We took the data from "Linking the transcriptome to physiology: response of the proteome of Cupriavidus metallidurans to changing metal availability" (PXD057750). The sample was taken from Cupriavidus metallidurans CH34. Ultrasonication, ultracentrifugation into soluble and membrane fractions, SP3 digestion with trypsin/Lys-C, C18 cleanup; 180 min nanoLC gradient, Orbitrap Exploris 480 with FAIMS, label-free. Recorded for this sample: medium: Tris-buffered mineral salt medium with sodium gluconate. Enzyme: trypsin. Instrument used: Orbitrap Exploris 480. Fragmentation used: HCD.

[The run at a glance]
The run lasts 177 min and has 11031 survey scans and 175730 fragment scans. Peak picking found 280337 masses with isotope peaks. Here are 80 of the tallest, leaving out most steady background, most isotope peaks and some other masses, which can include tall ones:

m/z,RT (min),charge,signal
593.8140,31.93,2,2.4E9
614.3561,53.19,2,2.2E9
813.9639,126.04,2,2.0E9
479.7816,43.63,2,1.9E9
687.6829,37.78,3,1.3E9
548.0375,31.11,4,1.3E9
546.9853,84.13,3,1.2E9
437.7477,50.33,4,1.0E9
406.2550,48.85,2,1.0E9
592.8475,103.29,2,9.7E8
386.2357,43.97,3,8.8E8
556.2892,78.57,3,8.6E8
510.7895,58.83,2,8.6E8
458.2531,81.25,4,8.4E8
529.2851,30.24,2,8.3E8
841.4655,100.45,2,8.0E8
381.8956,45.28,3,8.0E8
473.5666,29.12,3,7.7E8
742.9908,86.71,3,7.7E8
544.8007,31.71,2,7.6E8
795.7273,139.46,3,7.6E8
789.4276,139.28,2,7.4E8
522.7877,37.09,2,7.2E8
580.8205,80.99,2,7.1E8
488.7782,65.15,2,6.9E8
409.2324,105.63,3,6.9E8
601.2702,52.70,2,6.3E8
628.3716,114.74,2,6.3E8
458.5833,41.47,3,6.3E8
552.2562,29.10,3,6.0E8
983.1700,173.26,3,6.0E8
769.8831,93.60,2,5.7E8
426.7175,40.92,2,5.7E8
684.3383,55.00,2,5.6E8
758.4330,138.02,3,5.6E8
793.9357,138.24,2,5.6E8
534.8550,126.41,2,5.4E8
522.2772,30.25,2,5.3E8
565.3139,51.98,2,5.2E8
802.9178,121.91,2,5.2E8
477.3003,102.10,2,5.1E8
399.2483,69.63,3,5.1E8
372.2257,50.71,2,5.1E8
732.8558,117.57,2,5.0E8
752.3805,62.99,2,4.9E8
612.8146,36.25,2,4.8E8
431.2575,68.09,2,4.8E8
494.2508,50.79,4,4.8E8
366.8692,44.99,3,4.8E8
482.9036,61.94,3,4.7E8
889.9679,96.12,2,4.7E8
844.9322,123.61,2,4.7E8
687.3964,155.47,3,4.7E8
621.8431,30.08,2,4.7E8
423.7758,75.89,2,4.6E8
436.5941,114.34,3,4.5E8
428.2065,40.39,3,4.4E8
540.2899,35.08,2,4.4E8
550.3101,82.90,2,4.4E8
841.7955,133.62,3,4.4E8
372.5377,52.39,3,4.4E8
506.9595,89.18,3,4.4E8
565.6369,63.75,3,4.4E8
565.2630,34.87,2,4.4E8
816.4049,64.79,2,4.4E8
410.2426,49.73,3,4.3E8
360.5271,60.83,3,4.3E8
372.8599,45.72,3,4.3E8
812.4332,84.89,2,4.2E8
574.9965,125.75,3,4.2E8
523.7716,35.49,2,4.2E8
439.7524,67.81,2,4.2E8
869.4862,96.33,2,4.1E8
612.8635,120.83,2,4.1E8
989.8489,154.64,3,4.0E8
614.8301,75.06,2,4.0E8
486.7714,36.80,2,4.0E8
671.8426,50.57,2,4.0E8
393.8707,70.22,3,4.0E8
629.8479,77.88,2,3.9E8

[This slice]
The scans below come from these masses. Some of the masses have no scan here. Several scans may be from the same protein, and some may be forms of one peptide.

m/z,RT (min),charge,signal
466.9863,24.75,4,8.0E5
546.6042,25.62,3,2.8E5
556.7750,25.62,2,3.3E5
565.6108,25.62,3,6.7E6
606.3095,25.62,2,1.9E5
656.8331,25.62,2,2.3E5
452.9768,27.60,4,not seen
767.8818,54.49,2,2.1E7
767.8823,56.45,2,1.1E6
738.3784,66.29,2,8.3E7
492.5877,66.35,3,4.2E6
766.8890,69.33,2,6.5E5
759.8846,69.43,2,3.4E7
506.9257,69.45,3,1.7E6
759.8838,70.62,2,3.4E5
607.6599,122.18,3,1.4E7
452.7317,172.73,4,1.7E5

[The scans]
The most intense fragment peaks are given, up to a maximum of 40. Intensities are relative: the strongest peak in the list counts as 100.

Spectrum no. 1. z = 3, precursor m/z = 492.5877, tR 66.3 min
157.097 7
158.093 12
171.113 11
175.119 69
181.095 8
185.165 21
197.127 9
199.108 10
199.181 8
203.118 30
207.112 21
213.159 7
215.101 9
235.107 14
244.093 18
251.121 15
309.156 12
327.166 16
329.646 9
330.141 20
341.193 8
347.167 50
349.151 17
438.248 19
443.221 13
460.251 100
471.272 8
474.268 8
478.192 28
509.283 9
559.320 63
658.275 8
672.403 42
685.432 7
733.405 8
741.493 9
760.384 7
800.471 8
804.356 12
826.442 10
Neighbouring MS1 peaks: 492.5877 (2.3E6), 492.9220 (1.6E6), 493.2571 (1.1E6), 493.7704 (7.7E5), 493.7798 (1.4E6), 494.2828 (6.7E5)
Fragment assignments: 175.12 [y1 +R], 347.17 [y3 +GD], 460.25 [y4 +I], 559.32 [y5 +V], 672.40 [y6 +L], 235.11 [b2 +YA], 349.15 [b3 +N], 478.19 [b4 +E], 804.36 [b7 +PTQ], 158.09 [y1-NH3], 330.14 [y3-NH3], 443.22 [y4-NH3], 207.11 [a2], 171.11 [internal-IG], 181.10 [internal-PT-H2O], 185.17 [internal-LV-CO], 199.11 [internal-PT], 213.16 [internal-LV], 244.09 [internal-NE], 309.16 [internal-PTQ-H2O], 327.17 [internal-PTQ]
Assignment: YANEPTQLVIGDR
Posterior probability: 99%
Close rivals: none in contention
From: Acyl-[acyl-carrier-protein]--UDP-N-acetylglucosamine O-acyltransferase (lpxA, Q1LNE6)

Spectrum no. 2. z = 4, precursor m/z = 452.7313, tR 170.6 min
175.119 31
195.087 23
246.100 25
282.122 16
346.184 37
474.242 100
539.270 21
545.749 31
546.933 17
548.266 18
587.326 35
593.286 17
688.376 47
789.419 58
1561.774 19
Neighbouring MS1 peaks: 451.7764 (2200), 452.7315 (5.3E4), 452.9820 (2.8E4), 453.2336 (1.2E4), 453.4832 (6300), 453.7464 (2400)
Fragment assignments: 175.12 [y1 +R], 346.18 [y3 +GN], 474.24 [y5 +GA], 587.33 [y6 +I], 688.38 [y7 +T], 789.42 [y8 +T], 548.27 [y11-NH3++], 195.09 [internal-GH], 282.12 [internal-GSH]
Assignment: IGSHTTVEGHTTIGAGNR
Posterior probability: 90%
Close rivals: none in contention
From: Acyl-[acyl-carrier-protein]--UDP-N-acetylglucosamine O-acyltransferase (lpxA, Q1LNE6)

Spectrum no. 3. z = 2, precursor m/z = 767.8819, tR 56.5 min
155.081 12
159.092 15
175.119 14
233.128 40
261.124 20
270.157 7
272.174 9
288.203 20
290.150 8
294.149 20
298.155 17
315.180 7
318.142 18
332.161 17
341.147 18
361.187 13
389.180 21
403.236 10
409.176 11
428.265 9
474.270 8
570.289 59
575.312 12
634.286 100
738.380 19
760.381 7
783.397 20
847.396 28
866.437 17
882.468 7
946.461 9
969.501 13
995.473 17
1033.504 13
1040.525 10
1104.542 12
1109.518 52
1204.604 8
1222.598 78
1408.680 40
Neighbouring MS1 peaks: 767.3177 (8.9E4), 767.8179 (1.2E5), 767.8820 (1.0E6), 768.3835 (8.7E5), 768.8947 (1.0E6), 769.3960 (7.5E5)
Fragment assignments: 294.15 [y2 +M[Oxidation]K], 409.18 [y3 +D], 634.29 [y5 +PQ], 847.40 [y8 +GGV], 946.46 [y9 +V], 1033.50 [y10 +S], 1104.54 [y11 +A], 570.29 [y5-CH4SO], 783.40 [y8-CH4SO], 882.47 [y9-CH4SO], 969.50 [y10-CH4SO], 332.16 [internal-PYA], 341.15 [internal-PQD], 389.18 [internal-GPYA]
Assignment: IGPYASVGGVPQDM[Oxidation]K
Posterior probability: 99%
Close rivals: none in contention
From: Acyl-[acyl-carrier-protein]--UDP-N-acetylglucosamine O-acyltransferase (lpxA, Q1LNE6)

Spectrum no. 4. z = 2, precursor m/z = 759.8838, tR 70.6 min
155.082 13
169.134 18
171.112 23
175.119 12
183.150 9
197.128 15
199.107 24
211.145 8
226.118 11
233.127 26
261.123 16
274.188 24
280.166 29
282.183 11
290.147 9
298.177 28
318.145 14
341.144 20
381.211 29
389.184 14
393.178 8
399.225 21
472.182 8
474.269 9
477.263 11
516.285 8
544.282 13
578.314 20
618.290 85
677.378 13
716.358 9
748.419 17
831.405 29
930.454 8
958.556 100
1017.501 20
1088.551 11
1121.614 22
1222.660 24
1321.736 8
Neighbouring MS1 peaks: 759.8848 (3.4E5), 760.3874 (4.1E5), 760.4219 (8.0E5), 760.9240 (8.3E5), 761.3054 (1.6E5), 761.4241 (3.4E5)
Against scan 3, the neutral mass is about 16.00 Da lighter. Shifted by that mass: that scan's y3 to 393.18, y5 to 618.29, y8 to 831.41, y9 to 930.45, y10 to 1017.50.
Fragment assignments: 393.18 [y3 +DMK], 618.29 [y5 +PQ], 831.41 [y8 +GGV], 930.45 [y9 +V], 1017.50 [y10 +S], 1088.55 [y11 +A], 171.11 [b2 +IG], 261.12 [y2-NH3], 318.15 [internal-GPY], 341.14 [internal-PQD], 389.18 [internal-GPYA], 472.18 [internal-PQDM]
Assignment: IGPYASVGGVPQDMK
Posterior probability: 99%
Close rivals: none in contention
From: Acyl-[acyl-carrier-protein]--UDP-N-acetylglucosamine O-acyltransferase (lpxA, Q1LNE6)
Probably mixed in: TPVTYPIAVTTQTK, charge 2, m/z 760.42; its peaks: 199.11 [b2], 298.18 [b3], 399.23 [b4], 477.26 [y4], 578.31 [y5], 677.38 [y6], 748.42 [y7], 958.56 [y9], 1121.61 [y10], 1222.66 [y11], 1321.74 [y12]

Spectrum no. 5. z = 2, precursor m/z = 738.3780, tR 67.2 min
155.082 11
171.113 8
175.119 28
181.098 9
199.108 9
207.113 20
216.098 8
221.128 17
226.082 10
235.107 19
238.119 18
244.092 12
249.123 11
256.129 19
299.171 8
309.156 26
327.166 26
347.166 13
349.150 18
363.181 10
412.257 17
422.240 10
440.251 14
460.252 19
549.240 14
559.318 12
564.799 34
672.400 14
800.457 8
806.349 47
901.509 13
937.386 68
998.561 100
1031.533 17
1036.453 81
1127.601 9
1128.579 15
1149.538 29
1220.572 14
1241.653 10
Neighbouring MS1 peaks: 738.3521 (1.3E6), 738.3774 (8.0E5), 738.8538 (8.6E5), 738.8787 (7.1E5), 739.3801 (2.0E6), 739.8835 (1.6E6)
The same neutral mass as scan 1, at another charge. The peaks in common include that scan's b2, b3, y1, y3, y4, y5 and y6.
Fragment assignments: 175.12 [y1 +R], 347.17 [y3 +GD], 460.25 [y4 +I], 559.32 [y5 +V], 672.40 [y6 +L], 800.46 [y7 +Q], 901.51 [y8 +T], 998.56 [y9 +P], 1127.60 [y10 +E], 1241.65 [y11 +N], 235.11 [b2 +YA], 349.15 [b3 +N], 207.11 [a2]
Assignment: YANEPTQLVIGDR
Posterior probability: 99%
Close rivals: none in contention
From: Acyl-[acyl-carrier-protein]--UDP-N-acetylglucosamine O-acyltransferase (lpxA, Q1LNE6)
Probably mixed in: GPTAIVMGAEGEGMR, charge 2, m/z 738.35; its peaks: 155.08 [b2], 256.13 [b3], 327.17 [b4], 363.18 [y3], 440.25 [b5], 549.24 [y5], 806.35 [y8], 937.39 [y9], 1036.45 [y10], 1149.54 [y11], 1220.57 [y12]

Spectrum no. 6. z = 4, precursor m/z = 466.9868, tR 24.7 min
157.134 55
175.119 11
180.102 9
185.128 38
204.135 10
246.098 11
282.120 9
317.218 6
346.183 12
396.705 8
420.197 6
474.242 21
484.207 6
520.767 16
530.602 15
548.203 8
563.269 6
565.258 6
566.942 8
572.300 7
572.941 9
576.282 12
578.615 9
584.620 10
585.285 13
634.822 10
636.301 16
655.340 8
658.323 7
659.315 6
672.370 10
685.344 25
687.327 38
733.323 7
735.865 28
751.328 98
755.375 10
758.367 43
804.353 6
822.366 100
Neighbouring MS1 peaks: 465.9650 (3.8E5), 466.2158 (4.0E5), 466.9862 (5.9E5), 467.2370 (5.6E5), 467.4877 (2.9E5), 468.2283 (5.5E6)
Relative to scan 2, the neutral mass is about 57.02 Da heavier. Recurring here: that scan's y1, y3 and y5.
Fragment assignments: 175.12 [y1 +R], 346.18 [y3 +GN], 474.24 [y5 +GA], 520.77 [y10++], 585.29 [y11++ +E], 634.82 [y12++ +V], 685.34 [y13++ +T], 735.87 [y14++ +T], 584.62 [y17+++ +GSH], 576.28 [y11-H2O++], 282.12 [internal-GSH]
Assignment: IGSHTTVEGH[Carbamidomethyl]TTIGAGNR
Posterior probability: 65%
Close rivals: something else [35%]
From: Acyl-[acyl-carrier-protein]--UDP-N-acetylglucosamine O-acyltransferase (lpxA, Q1LNE6), if the peptide is right

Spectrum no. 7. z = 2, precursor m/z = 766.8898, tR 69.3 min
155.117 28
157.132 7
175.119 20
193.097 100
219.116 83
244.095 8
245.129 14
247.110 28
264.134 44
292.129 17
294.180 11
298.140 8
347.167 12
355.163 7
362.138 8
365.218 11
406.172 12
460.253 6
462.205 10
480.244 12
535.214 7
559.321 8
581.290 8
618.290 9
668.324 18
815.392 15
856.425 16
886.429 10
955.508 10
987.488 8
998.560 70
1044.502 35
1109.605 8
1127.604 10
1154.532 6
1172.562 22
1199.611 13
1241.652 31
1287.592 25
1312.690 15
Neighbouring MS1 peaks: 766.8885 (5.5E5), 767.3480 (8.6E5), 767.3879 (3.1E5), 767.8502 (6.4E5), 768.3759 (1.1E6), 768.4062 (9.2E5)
Compared with scan 5, this peptide measures about 57.02 Da heavier. Shared peaks include scan 5's y1, y3, y4, y5, y9, y10 and y11. Moved by the same mass: that scan's b2 to 292.13, b3 to 406.17.
Fragment assignments: 175.12 [y1 +R], 347.17 [y3 +GD], 460.25 [y4 +I], 559.32 [y5 +V], 998.56 [y9], 1127.60 [y10 +E], 1241.65 [y11 +N], 1312.69 [y12 +A], 292.13 [b2 +[Carbamidomethyl]-YA], 406.17 [b3 +N], 535.21 [b4 +E], 1109.61 [y10-H2O], 193.10 [a1], 264.13 [a2], 244.10 [internal-NE]
Assignment: [Carbamidomethyl]-YANEPTQLVIGDR
Posterior probability: 85%
Close rivals: something else [15%]
From: Acyl-[acyl-carrier-protein]--UDP-N-acetylglucosamine O-acyltransferase (lpxA, Q1LNE6)

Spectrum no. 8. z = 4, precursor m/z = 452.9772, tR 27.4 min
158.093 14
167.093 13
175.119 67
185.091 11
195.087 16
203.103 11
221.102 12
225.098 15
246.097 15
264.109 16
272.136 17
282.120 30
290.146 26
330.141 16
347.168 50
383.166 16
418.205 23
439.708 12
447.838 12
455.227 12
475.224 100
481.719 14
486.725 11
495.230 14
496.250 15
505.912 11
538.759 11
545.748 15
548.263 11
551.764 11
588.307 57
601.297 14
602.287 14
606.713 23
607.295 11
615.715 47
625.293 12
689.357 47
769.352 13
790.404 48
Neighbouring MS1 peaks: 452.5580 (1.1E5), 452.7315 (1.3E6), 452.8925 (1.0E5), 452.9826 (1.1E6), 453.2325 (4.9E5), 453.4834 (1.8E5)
Compared with scan 2, this peptide measures about 0.98 Da heavier. The peaks in common include scan 2's y1. Shifted by that mass: scan 2's y3 to 347.17, y5 to 475.22, y6 to 588.31, y7 to 689.36, y8 to 790.40.
Fragment assignments: 175.12 [y1 +R], 290.15 [y2 +N[Deamidated]], 347.17 [y3 +G], 418.21 [y4 +A], 475.22 [y5 +G], 588.31 [y6 +I], 689.36 [y7 +T], 790.40 [y8 +T], 496.25 [b5], 158.09 [y1-NH3], 272.14 [y2-H2O], 330.14 [y3-NH3], 455.23 [y9-H2O++], 548.26 [y11-H2O++], 551.76 [b11-H2O++], 602.29 [b12-H2O++], 167.09 [internal-GH-CO], 185.09 [internal-TT-H2O], 195.09 [internal-GH], 203.10 [internal-TT], 225.10 [internal-SH], 264.11 [internal-GSH-H2O], 282.12 [internal-GSH], 383.17 [internal-GSHT]
Assignment: IGSHTTVEGHTTIGAGN[Deamidated]R
Posterior probability: 98%
Close rivals: none in contention
From: Acyl-[acyl-carrier-protein]--UDP-N-acetylglucosamine O-acyltransferase (lpxA, Q1LNE6)

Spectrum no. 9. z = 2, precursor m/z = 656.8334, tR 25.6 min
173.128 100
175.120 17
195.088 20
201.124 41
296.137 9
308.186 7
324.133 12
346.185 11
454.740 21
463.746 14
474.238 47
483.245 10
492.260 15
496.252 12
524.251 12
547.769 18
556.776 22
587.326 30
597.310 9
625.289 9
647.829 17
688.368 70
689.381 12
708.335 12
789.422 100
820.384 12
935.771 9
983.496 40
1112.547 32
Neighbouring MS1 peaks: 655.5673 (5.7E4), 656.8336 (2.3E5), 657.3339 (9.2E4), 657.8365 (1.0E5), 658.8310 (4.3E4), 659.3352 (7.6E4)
Against scan 2, this peptide measures about 495.24 Da lighter. Shared peaks include scan 2's y1, y3, y5, y6, y7 and y8.
Fragment assignments: 175.12 [y1 +R], 346.19 [y3 +GN], 474.24 [y5 +GA], 587.33 [y6 +I], 688.37 [y7 +T], 789.42 [y8 +T], 463.75 [y9++ +H], 983.50 [y10 +G], 492.26 [y10++], 1112.55 [y11 +E], 556.78 [y11++], 201.12 [b2 +TV], 524.25 [b5 +EGH], 625.29 [b6 +T], 454.74 [y9-H2O++], 483.25 [y10-H2O++], 547.77 [y11-H2O++], 597.31 [y12-H2O++], 708.34 [b7-H2O], 173.13 [a2], 496.25 [a5], 647.83 [precursor-H2O++], 195.09 [internal-GH], 296.14 [internal-GHT], 324.13 [internal-EGH]
Assignment: TVEGHTTIGAGNR
Posterior probability: 99%
Close rivals: none in contention
From: Acyl-[acyl-carrier-protein]--UDP-N-acetylglucosamine O-acyltransferase (lpxA, Q1LNE6)

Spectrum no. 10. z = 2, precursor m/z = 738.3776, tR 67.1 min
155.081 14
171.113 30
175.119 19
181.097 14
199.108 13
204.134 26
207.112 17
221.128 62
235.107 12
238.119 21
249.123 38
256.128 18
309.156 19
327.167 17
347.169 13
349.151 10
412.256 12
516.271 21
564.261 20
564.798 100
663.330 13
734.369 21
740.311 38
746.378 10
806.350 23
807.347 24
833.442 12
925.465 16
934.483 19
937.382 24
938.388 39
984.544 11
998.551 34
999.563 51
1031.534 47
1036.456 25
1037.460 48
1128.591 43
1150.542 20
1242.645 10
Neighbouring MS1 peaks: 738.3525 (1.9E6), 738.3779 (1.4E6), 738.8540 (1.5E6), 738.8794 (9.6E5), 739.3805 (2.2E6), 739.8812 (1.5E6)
Same neutral mass as scan 1, at another charge. Shared peaks include scan 1's b2, b3, y1 and y3.
Fragment assignments: 175.12 [y1 +R], 347.17 [y3 +GD], 235.11 [b2 +YA], 349.15 [b3 +N], 207.11 [a2]
Assignment: YANEPTQLVIGDR
Posterior probability: 90%
Close rivals: none in contention
From: Acyl-[acyl-carrier-protein]--UDP-N-acetylglucosamine O-acyltransferase (lpxA, Q1LNE6)
Probably mixed in: GPTAIVMGAEGEGMR, charge 2, m/z 738.35; its peaks: 155.08 [b2], 256.13 [b3], 327.17 [b4], 806.35 [y8], 937.38 [y9], 1036.46 [y10]

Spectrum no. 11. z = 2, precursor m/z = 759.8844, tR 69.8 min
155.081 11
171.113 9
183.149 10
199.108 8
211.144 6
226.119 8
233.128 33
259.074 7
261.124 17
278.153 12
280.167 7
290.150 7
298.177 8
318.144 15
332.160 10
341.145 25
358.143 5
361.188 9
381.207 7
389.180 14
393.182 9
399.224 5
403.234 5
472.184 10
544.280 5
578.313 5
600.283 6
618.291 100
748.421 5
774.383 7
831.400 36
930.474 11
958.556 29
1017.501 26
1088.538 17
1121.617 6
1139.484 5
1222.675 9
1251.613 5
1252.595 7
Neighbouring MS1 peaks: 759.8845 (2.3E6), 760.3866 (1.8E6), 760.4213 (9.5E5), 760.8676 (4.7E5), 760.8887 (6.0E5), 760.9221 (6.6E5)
The same precursor as scan 4. Shared peaks include that scan's b2, y3, y5, y8, y9, y10 and y11.
Fragment assignments: 278.15 [y2 +MK], 393.18 [y3 +D], 618.29 [y5 +PQ], 774.38 [y7 +GV], 831.40 [y8 +G], 930.47 [y9 +V], 1017.50 [y10 +S], 1088.54 [y11 +A], 1251.61 [y12 +Y], 171.11 [b2 +IG], 261.12 [y2-NH3], 600.28 [y5-H2O], 155.08 [internal-GP], 226.12 [internal-PQ], 318.14 [internal-GPY], 332.16 [internal-PYA], 341.15 [internal-PQD], 389.18 [internal-GPYA], 472.18 [internal-PQDM]
Assignment: IGPYASVGGVPQDMK
Posterior probability: 99%
Close rivals: none in contention
From: Acyl-[acyl-carrier-protein]--UDP-N-acetylglucosamine O-acyltransferase (lpxA, Q1LNE6)
Probably mixed in: TPVTYPIAVTTQTK, charge 2, m/z 760.42; its peaks: 199.11 [b2], 298.18 [b3], 399.22 [b4], 578.31 [y5], 748.42 [y7], 958.56 [y9], 1121.62 [y10], 1222.68 [y11]

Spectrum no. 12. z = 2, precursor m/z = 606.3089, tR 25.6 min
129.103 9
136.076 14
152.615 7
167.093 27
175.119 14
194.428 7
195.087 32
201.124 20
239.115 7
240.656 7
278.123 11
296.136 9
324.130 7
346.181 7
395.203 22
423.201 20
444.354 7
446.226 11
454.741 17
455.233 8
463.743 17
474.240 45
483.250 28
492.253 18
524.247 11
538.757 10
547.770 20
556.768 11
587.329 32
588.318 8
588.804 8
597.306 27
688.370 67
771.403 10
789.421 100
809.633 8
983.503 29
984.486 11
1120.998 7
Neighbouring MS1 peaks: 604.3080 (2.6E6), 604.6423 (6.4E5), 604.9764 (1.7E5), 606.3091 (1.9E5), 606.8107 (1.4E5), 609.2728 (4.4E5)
Against scan 9, the neutral mass is about 101.05 Da lighter. The two peak together, so the shorter may have broken off the longer in the ion source. Shared peaks include scan 9's y5, y6, y7, y8, y9++, y10, y10++ and y11++. Shifted by that mass: that scan's b5 to 423.20 (b4 here), b6 to 524.25 (b5 here).
Fragment assignments: 175.12 [y1 +R], 346.18 [y3 +GN], 474.24 [y5 +GA], 587.33 [y6 +I], 688.37 [y7 +T], 789.42 [y8 +T], 463.74 [y9++ +H], 983.50 [y10 +G], 492.25 [y10++], 556.77 [y11++ +E], 423.20 [b4], 524.25 [b5 +T], 771.40 [y8-H2O], 454.74 [y9-H2O++], 455.23 [y9-NH3++], 483.25 [y10-H2O++], 547.77 [y11-H2O++], 201.12 [a2], 395.20 [a4], 597.31 [precursor-H2O++], 167.09 [internal-GH-CO], 195.09 [internal-GH], 239.12 [internal-HT], 278.12 [internal-GHT-H2O], 296.14 [internal-GHT], 324.13 [internal-EGH]
Assignment: VEGHTTIGAGNR
Posterior probability: 99%
Close rivals: none in contention
From: Acyl-[acyl-carrier-protein]--UDP-N-acetylglucosamine O-acyltransferase (lpxA, Q1LNE6)

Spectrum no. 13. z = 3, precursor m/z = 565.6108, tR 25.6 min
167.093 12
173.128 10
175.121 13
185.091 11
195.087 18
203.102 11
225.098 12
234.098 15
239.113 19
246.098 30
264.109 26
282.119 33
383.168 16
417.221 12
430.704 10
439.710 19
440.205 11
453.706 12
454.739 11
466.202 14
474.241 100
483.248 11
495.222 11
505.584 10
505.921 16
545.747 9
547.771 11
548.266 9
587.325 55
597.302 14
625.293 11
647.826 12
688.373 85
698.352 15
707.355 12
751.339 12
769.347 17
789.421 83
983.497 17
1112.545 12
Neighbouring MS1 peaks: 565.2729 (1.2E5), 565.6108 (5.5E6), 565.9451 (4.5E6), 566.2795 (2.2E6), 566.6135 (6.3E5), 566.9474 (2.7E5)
Compared with scan 2, the neutral mass is about 113.09 Da lighter. Shared peaks include that scan's y1, y5, y6, y7 and y8.
Fragment assignments: 175.12 [y1 +R], 417.22 [y4 +AGN], 474.24 [y5 +G], 587.33 [y6 +I], 688.37 [y7 +T], 789.42 [y8 +T], 983.50 [y10 +GH], 1112.55 [y11 +E], 707.36 [y14++ +TTV], 282.12 [b3 +GSH], 383.17 [b4 +T], 769.35 [b8], 453.71 [b9++ +H], 454.74 [y9-H2O++], 483.25 [y10-H2O++], 547.77 [y11-H2O++], 548.27 [y11-NH3++], 597.30 [y12-H2O++], 647.83 [y13-H2O++], 698.35 [y14-H2O++], 264.11 [b3-H2O], 466.20 [b5-H2O], 751.34 [b8-H2O], 495.22 [b10-H2O++], 545.75 [b11-H2O++], 167.09 [internal-GH-CO], 185.09 [internal-TT-H2O], 195.09 [internal-GH], 203.10 [internal-TT], 225.10 [internal-SH], 239.11 [internal-HT]
Assignment: GSHTTVEGHTTIGAGNR
Posterior probability: 99%
Close rivals: none in contention
From: Acyl-[acyl-carrier-protein]--UDP-N-acetylglucosamine O-acyltransferase (lpxA, Q1LNE6)

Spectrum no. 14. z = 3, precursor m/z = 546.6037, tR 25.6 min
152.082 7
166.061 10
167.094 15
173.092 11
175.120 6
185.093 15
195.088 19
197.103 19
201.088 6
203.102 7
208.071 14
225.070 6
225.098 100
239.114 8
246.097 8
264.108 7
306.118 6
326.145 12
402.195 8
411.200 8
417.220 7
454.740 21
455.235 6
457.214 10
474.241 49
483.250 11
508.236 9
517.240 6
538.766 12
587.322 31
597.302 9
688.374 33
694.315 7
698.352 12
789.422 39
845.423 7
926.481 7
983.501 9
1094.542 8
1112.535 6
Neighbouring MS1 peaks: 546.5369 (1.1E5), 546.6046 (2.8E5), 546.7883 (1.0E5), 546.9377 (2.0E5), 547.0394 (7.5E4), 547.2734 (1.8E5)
Relative to scan 13, the neutral mass is about 57.02 Da lighter. The two peak together, so the shorter may have broken off the longer in the ion source. The peaks in common include scan 13's y1, y4, y5, y6, y7, y8, y10 and y11. Moved by the same mass: that scan's b3 to 225.10 (b2 here), b4 to 326.15 (b3 here).
Fragment assignments: 175.12 [y1 +R], 417.22 [y4 +AGN], 474.24 [y5 +G], 587.32 [y6 +I], 688.37 [y7 +T], 789.42 [y8 +T], 926.48 [y9 +H], 983.50 [y10 +G], 1112.54 [y11 +E], 225.10 [b2 +SH], 326.15 [b3 +T], 457.21 [y5-NH3], 454.74 [y9-H2O++], 455.24 [y9-NH3++], 483.25 [y10-H2O++], 1094.54 [y11-H2O], 597.30 [y12-H2O++], 698.35 [y14-H2O++], 694.32 [b7-H2O], 517.24 [b10-H2O++], 197.10 [a2], 167.09 [internal-GH-CO], 185.09 [internal-TT-H2O], 195.09 [internal-GH], 203.10 [internal-TT], 239.11 [internal-HT]
Assignment: SHTTVEGHTTIGAGNR
Posterior probability: 99%
Close rivals: none in contention
From: Acyl-[acyl-carrier-protein]--UDP-N-acetylglucosamine O-acyltransferase (lpxA, Q1LNE6)

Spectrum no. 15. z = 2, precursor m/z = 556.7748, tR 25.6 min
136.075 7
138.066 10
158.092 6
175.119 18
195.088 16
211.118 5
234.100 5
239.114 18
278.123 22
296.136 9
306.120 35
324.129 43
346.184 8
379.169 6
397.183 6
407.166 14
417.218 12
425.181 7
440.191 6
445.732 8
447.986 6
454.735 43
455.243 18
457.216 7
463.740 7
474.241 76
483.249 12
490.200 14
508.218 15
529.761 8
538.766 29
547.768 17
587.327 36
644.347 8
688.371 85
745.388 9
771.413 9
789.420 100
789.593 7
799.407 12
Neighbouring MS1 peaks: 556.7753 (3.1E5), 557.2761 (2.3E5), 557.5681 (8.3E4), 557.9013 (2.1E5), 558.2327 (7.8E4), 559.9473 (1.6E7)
Relative to scan 12, the neutral mass is about 99.07 Da lighter. The two peak together, so the shorter may have broken off the longer in the ion source. The peaks in common include scan 12's y1, y3, y5, y6, y7, y8 and y9++. Moved by the same mass: that scan's b4 to 324.13 (b3 here), b5 to 425.18 (b4 here).
Fragment assignments: 175.12 [y1 +R], 346.18 [y3 +GN], 417.22 [y4 +A], 474.24 [y5 +G], 587.33 [y6 +I], 688.37 [y7 +T], 789.42 [y8 +T], 463.74 [y9++ +H], 324.13 [b3 +EGH], 425.18 [b4 +T], 158.09 [y1-NH3], 457.22 [y5-NH3], 771.41 [y8-H2O], 454.74 [y9-H2O++], 483.25 [y10-H2O++], 306.12 [b3-H2O], 407.17 [b4-H2O], 508.22 [b5-H2O], 296.14 [a3], 397.18 [a4], 547.77 [precursor-H2O++], 195.09 [internal-GH], 211.12 [internal-HT-CO], 239.11 [internal-HT]
Assignment: EGHTTIGAGNR
Posterior probability: 99%
Close rivals: none in contention
From: Acyl-[acyl-carrier-protein]--UDP-N-acetylglucosamine O-acyltransferase (lpxA, Q1LNE6)

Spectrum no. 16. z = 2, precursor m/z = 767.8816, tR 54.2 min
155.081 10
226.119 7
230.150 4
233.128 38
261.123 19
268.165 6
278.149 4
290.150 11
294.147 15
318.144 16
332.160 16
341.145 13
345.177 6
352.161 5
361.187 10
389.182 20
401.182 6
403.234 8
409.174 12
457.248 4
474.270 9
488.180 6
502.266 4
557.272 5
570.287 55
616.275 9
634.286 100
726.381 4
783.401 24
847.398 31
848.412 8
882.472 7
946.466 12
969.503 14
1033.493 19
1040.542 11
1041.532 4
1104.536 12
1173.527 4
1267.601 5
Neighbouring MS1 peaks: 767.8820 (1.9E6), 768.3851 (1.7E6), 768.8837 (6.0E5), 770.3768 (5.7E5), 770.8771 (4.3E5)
Same precursor as scan 3, but 2 min earlier. The peaks in common include that scan's y2, y3, y5, y8, y9, y10 and y11.
Fragment assignments: 294.15 [y2 +M[Oxidation]K], 409.17 [y3 +D], 634.29 [y5 +PQ], 847.40 [y8 +GGV], 946.47 [y9 +V], 1033.49 [y10 +S], 1104.54 [y11 +A], 1267.60 [y12 +Y], 268.17 [b3 +IGP], 502.27 [b5 +YA], 230.15 [y2-CH4SO], 345.18 [y3-CH4SO], 570.29 [y5-CH4SO], 616.28 [y5-H2O], 726.38 [y7-CH4SO], 783.40 [y8-CH4SO], 882.47 [y9-CH4SO], 969.50 [y10-CH4SO], 1040.54 [y11-CH4SO], 474.27 [a5], 318.14 [internal-GPY], 332.16 [internal-PYA], 341.15 [internal-PQD], 389.18 [internal-GPYA], 488.18 [internal-PQDM[Oxidation]]
Assignment: IGPYASVGGVPQDM[Oxidation]K
Posterior probability: 99%
Close rivals: none in contention
From: Acyl-[acyl-carrier-protein]--UDP-N-acetylglucosamine O-acyltransferase (lpxA, Q1LNE6)

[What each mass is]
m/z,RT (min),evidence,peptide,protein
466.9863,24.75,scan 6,IGSHTTVEGH[Carbamidomethyl]TTIGAGNR (uncertain),"lpxA, if the peptide is right"
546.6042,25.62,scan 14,SHTTVEGHTTIGAGNR,lpxA
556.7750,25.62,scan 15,EGHTTIGAGNR,lpxA
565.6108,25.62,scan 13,GSHTTVEGHTTIGAGNR,lpxA
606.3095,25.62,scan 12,VEGHTTIGAGNR,lpxA
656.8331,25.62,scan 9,TVEGHTTIGAGNR,lpxA
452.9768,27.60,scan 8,IGSHTTVEGHTTIGAGN[Deamidated]R,lpxA
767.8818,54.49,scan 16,IGPYASVGGVPQDM[Oxidation]K,lpxA
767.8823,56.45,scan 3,IGPYASVGGVPQDM[Oxidation]K,lpxA
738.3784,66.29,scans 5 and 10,YANEPTQLVIGDR,lpxA
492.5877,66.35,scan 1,YANEPTQLVIGDR,lpxA
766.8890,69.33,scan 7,[Carbamidomethyl]-YANEPTQLVIGDR,lpxA
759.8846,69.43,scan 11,IGPYASVGGVPQDMK,lpxA
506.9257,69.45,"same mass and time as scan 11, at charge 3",IGPYASVGGVPQDMK,lpxA
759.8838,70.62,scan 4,IGPYASVGGVPQDMK,lpxA
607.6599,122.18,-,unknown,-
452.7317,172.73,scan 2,IGSHTTVEGHTTIGAGNR,lpxA

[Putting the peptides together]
- Scans 1, 2, 3, 4, 5, 7, 8, 9, 10, 11, 12, 13, 14, 15 and 16: 8 peptides of Acyl-[acyl-carrier-protein]--UDP-N-acetylglucosamine O-acyltransferase (lpxA, Q1LNE6). These scans cover residues 40-85 of its 267 residues. Scan 6 may belong here too.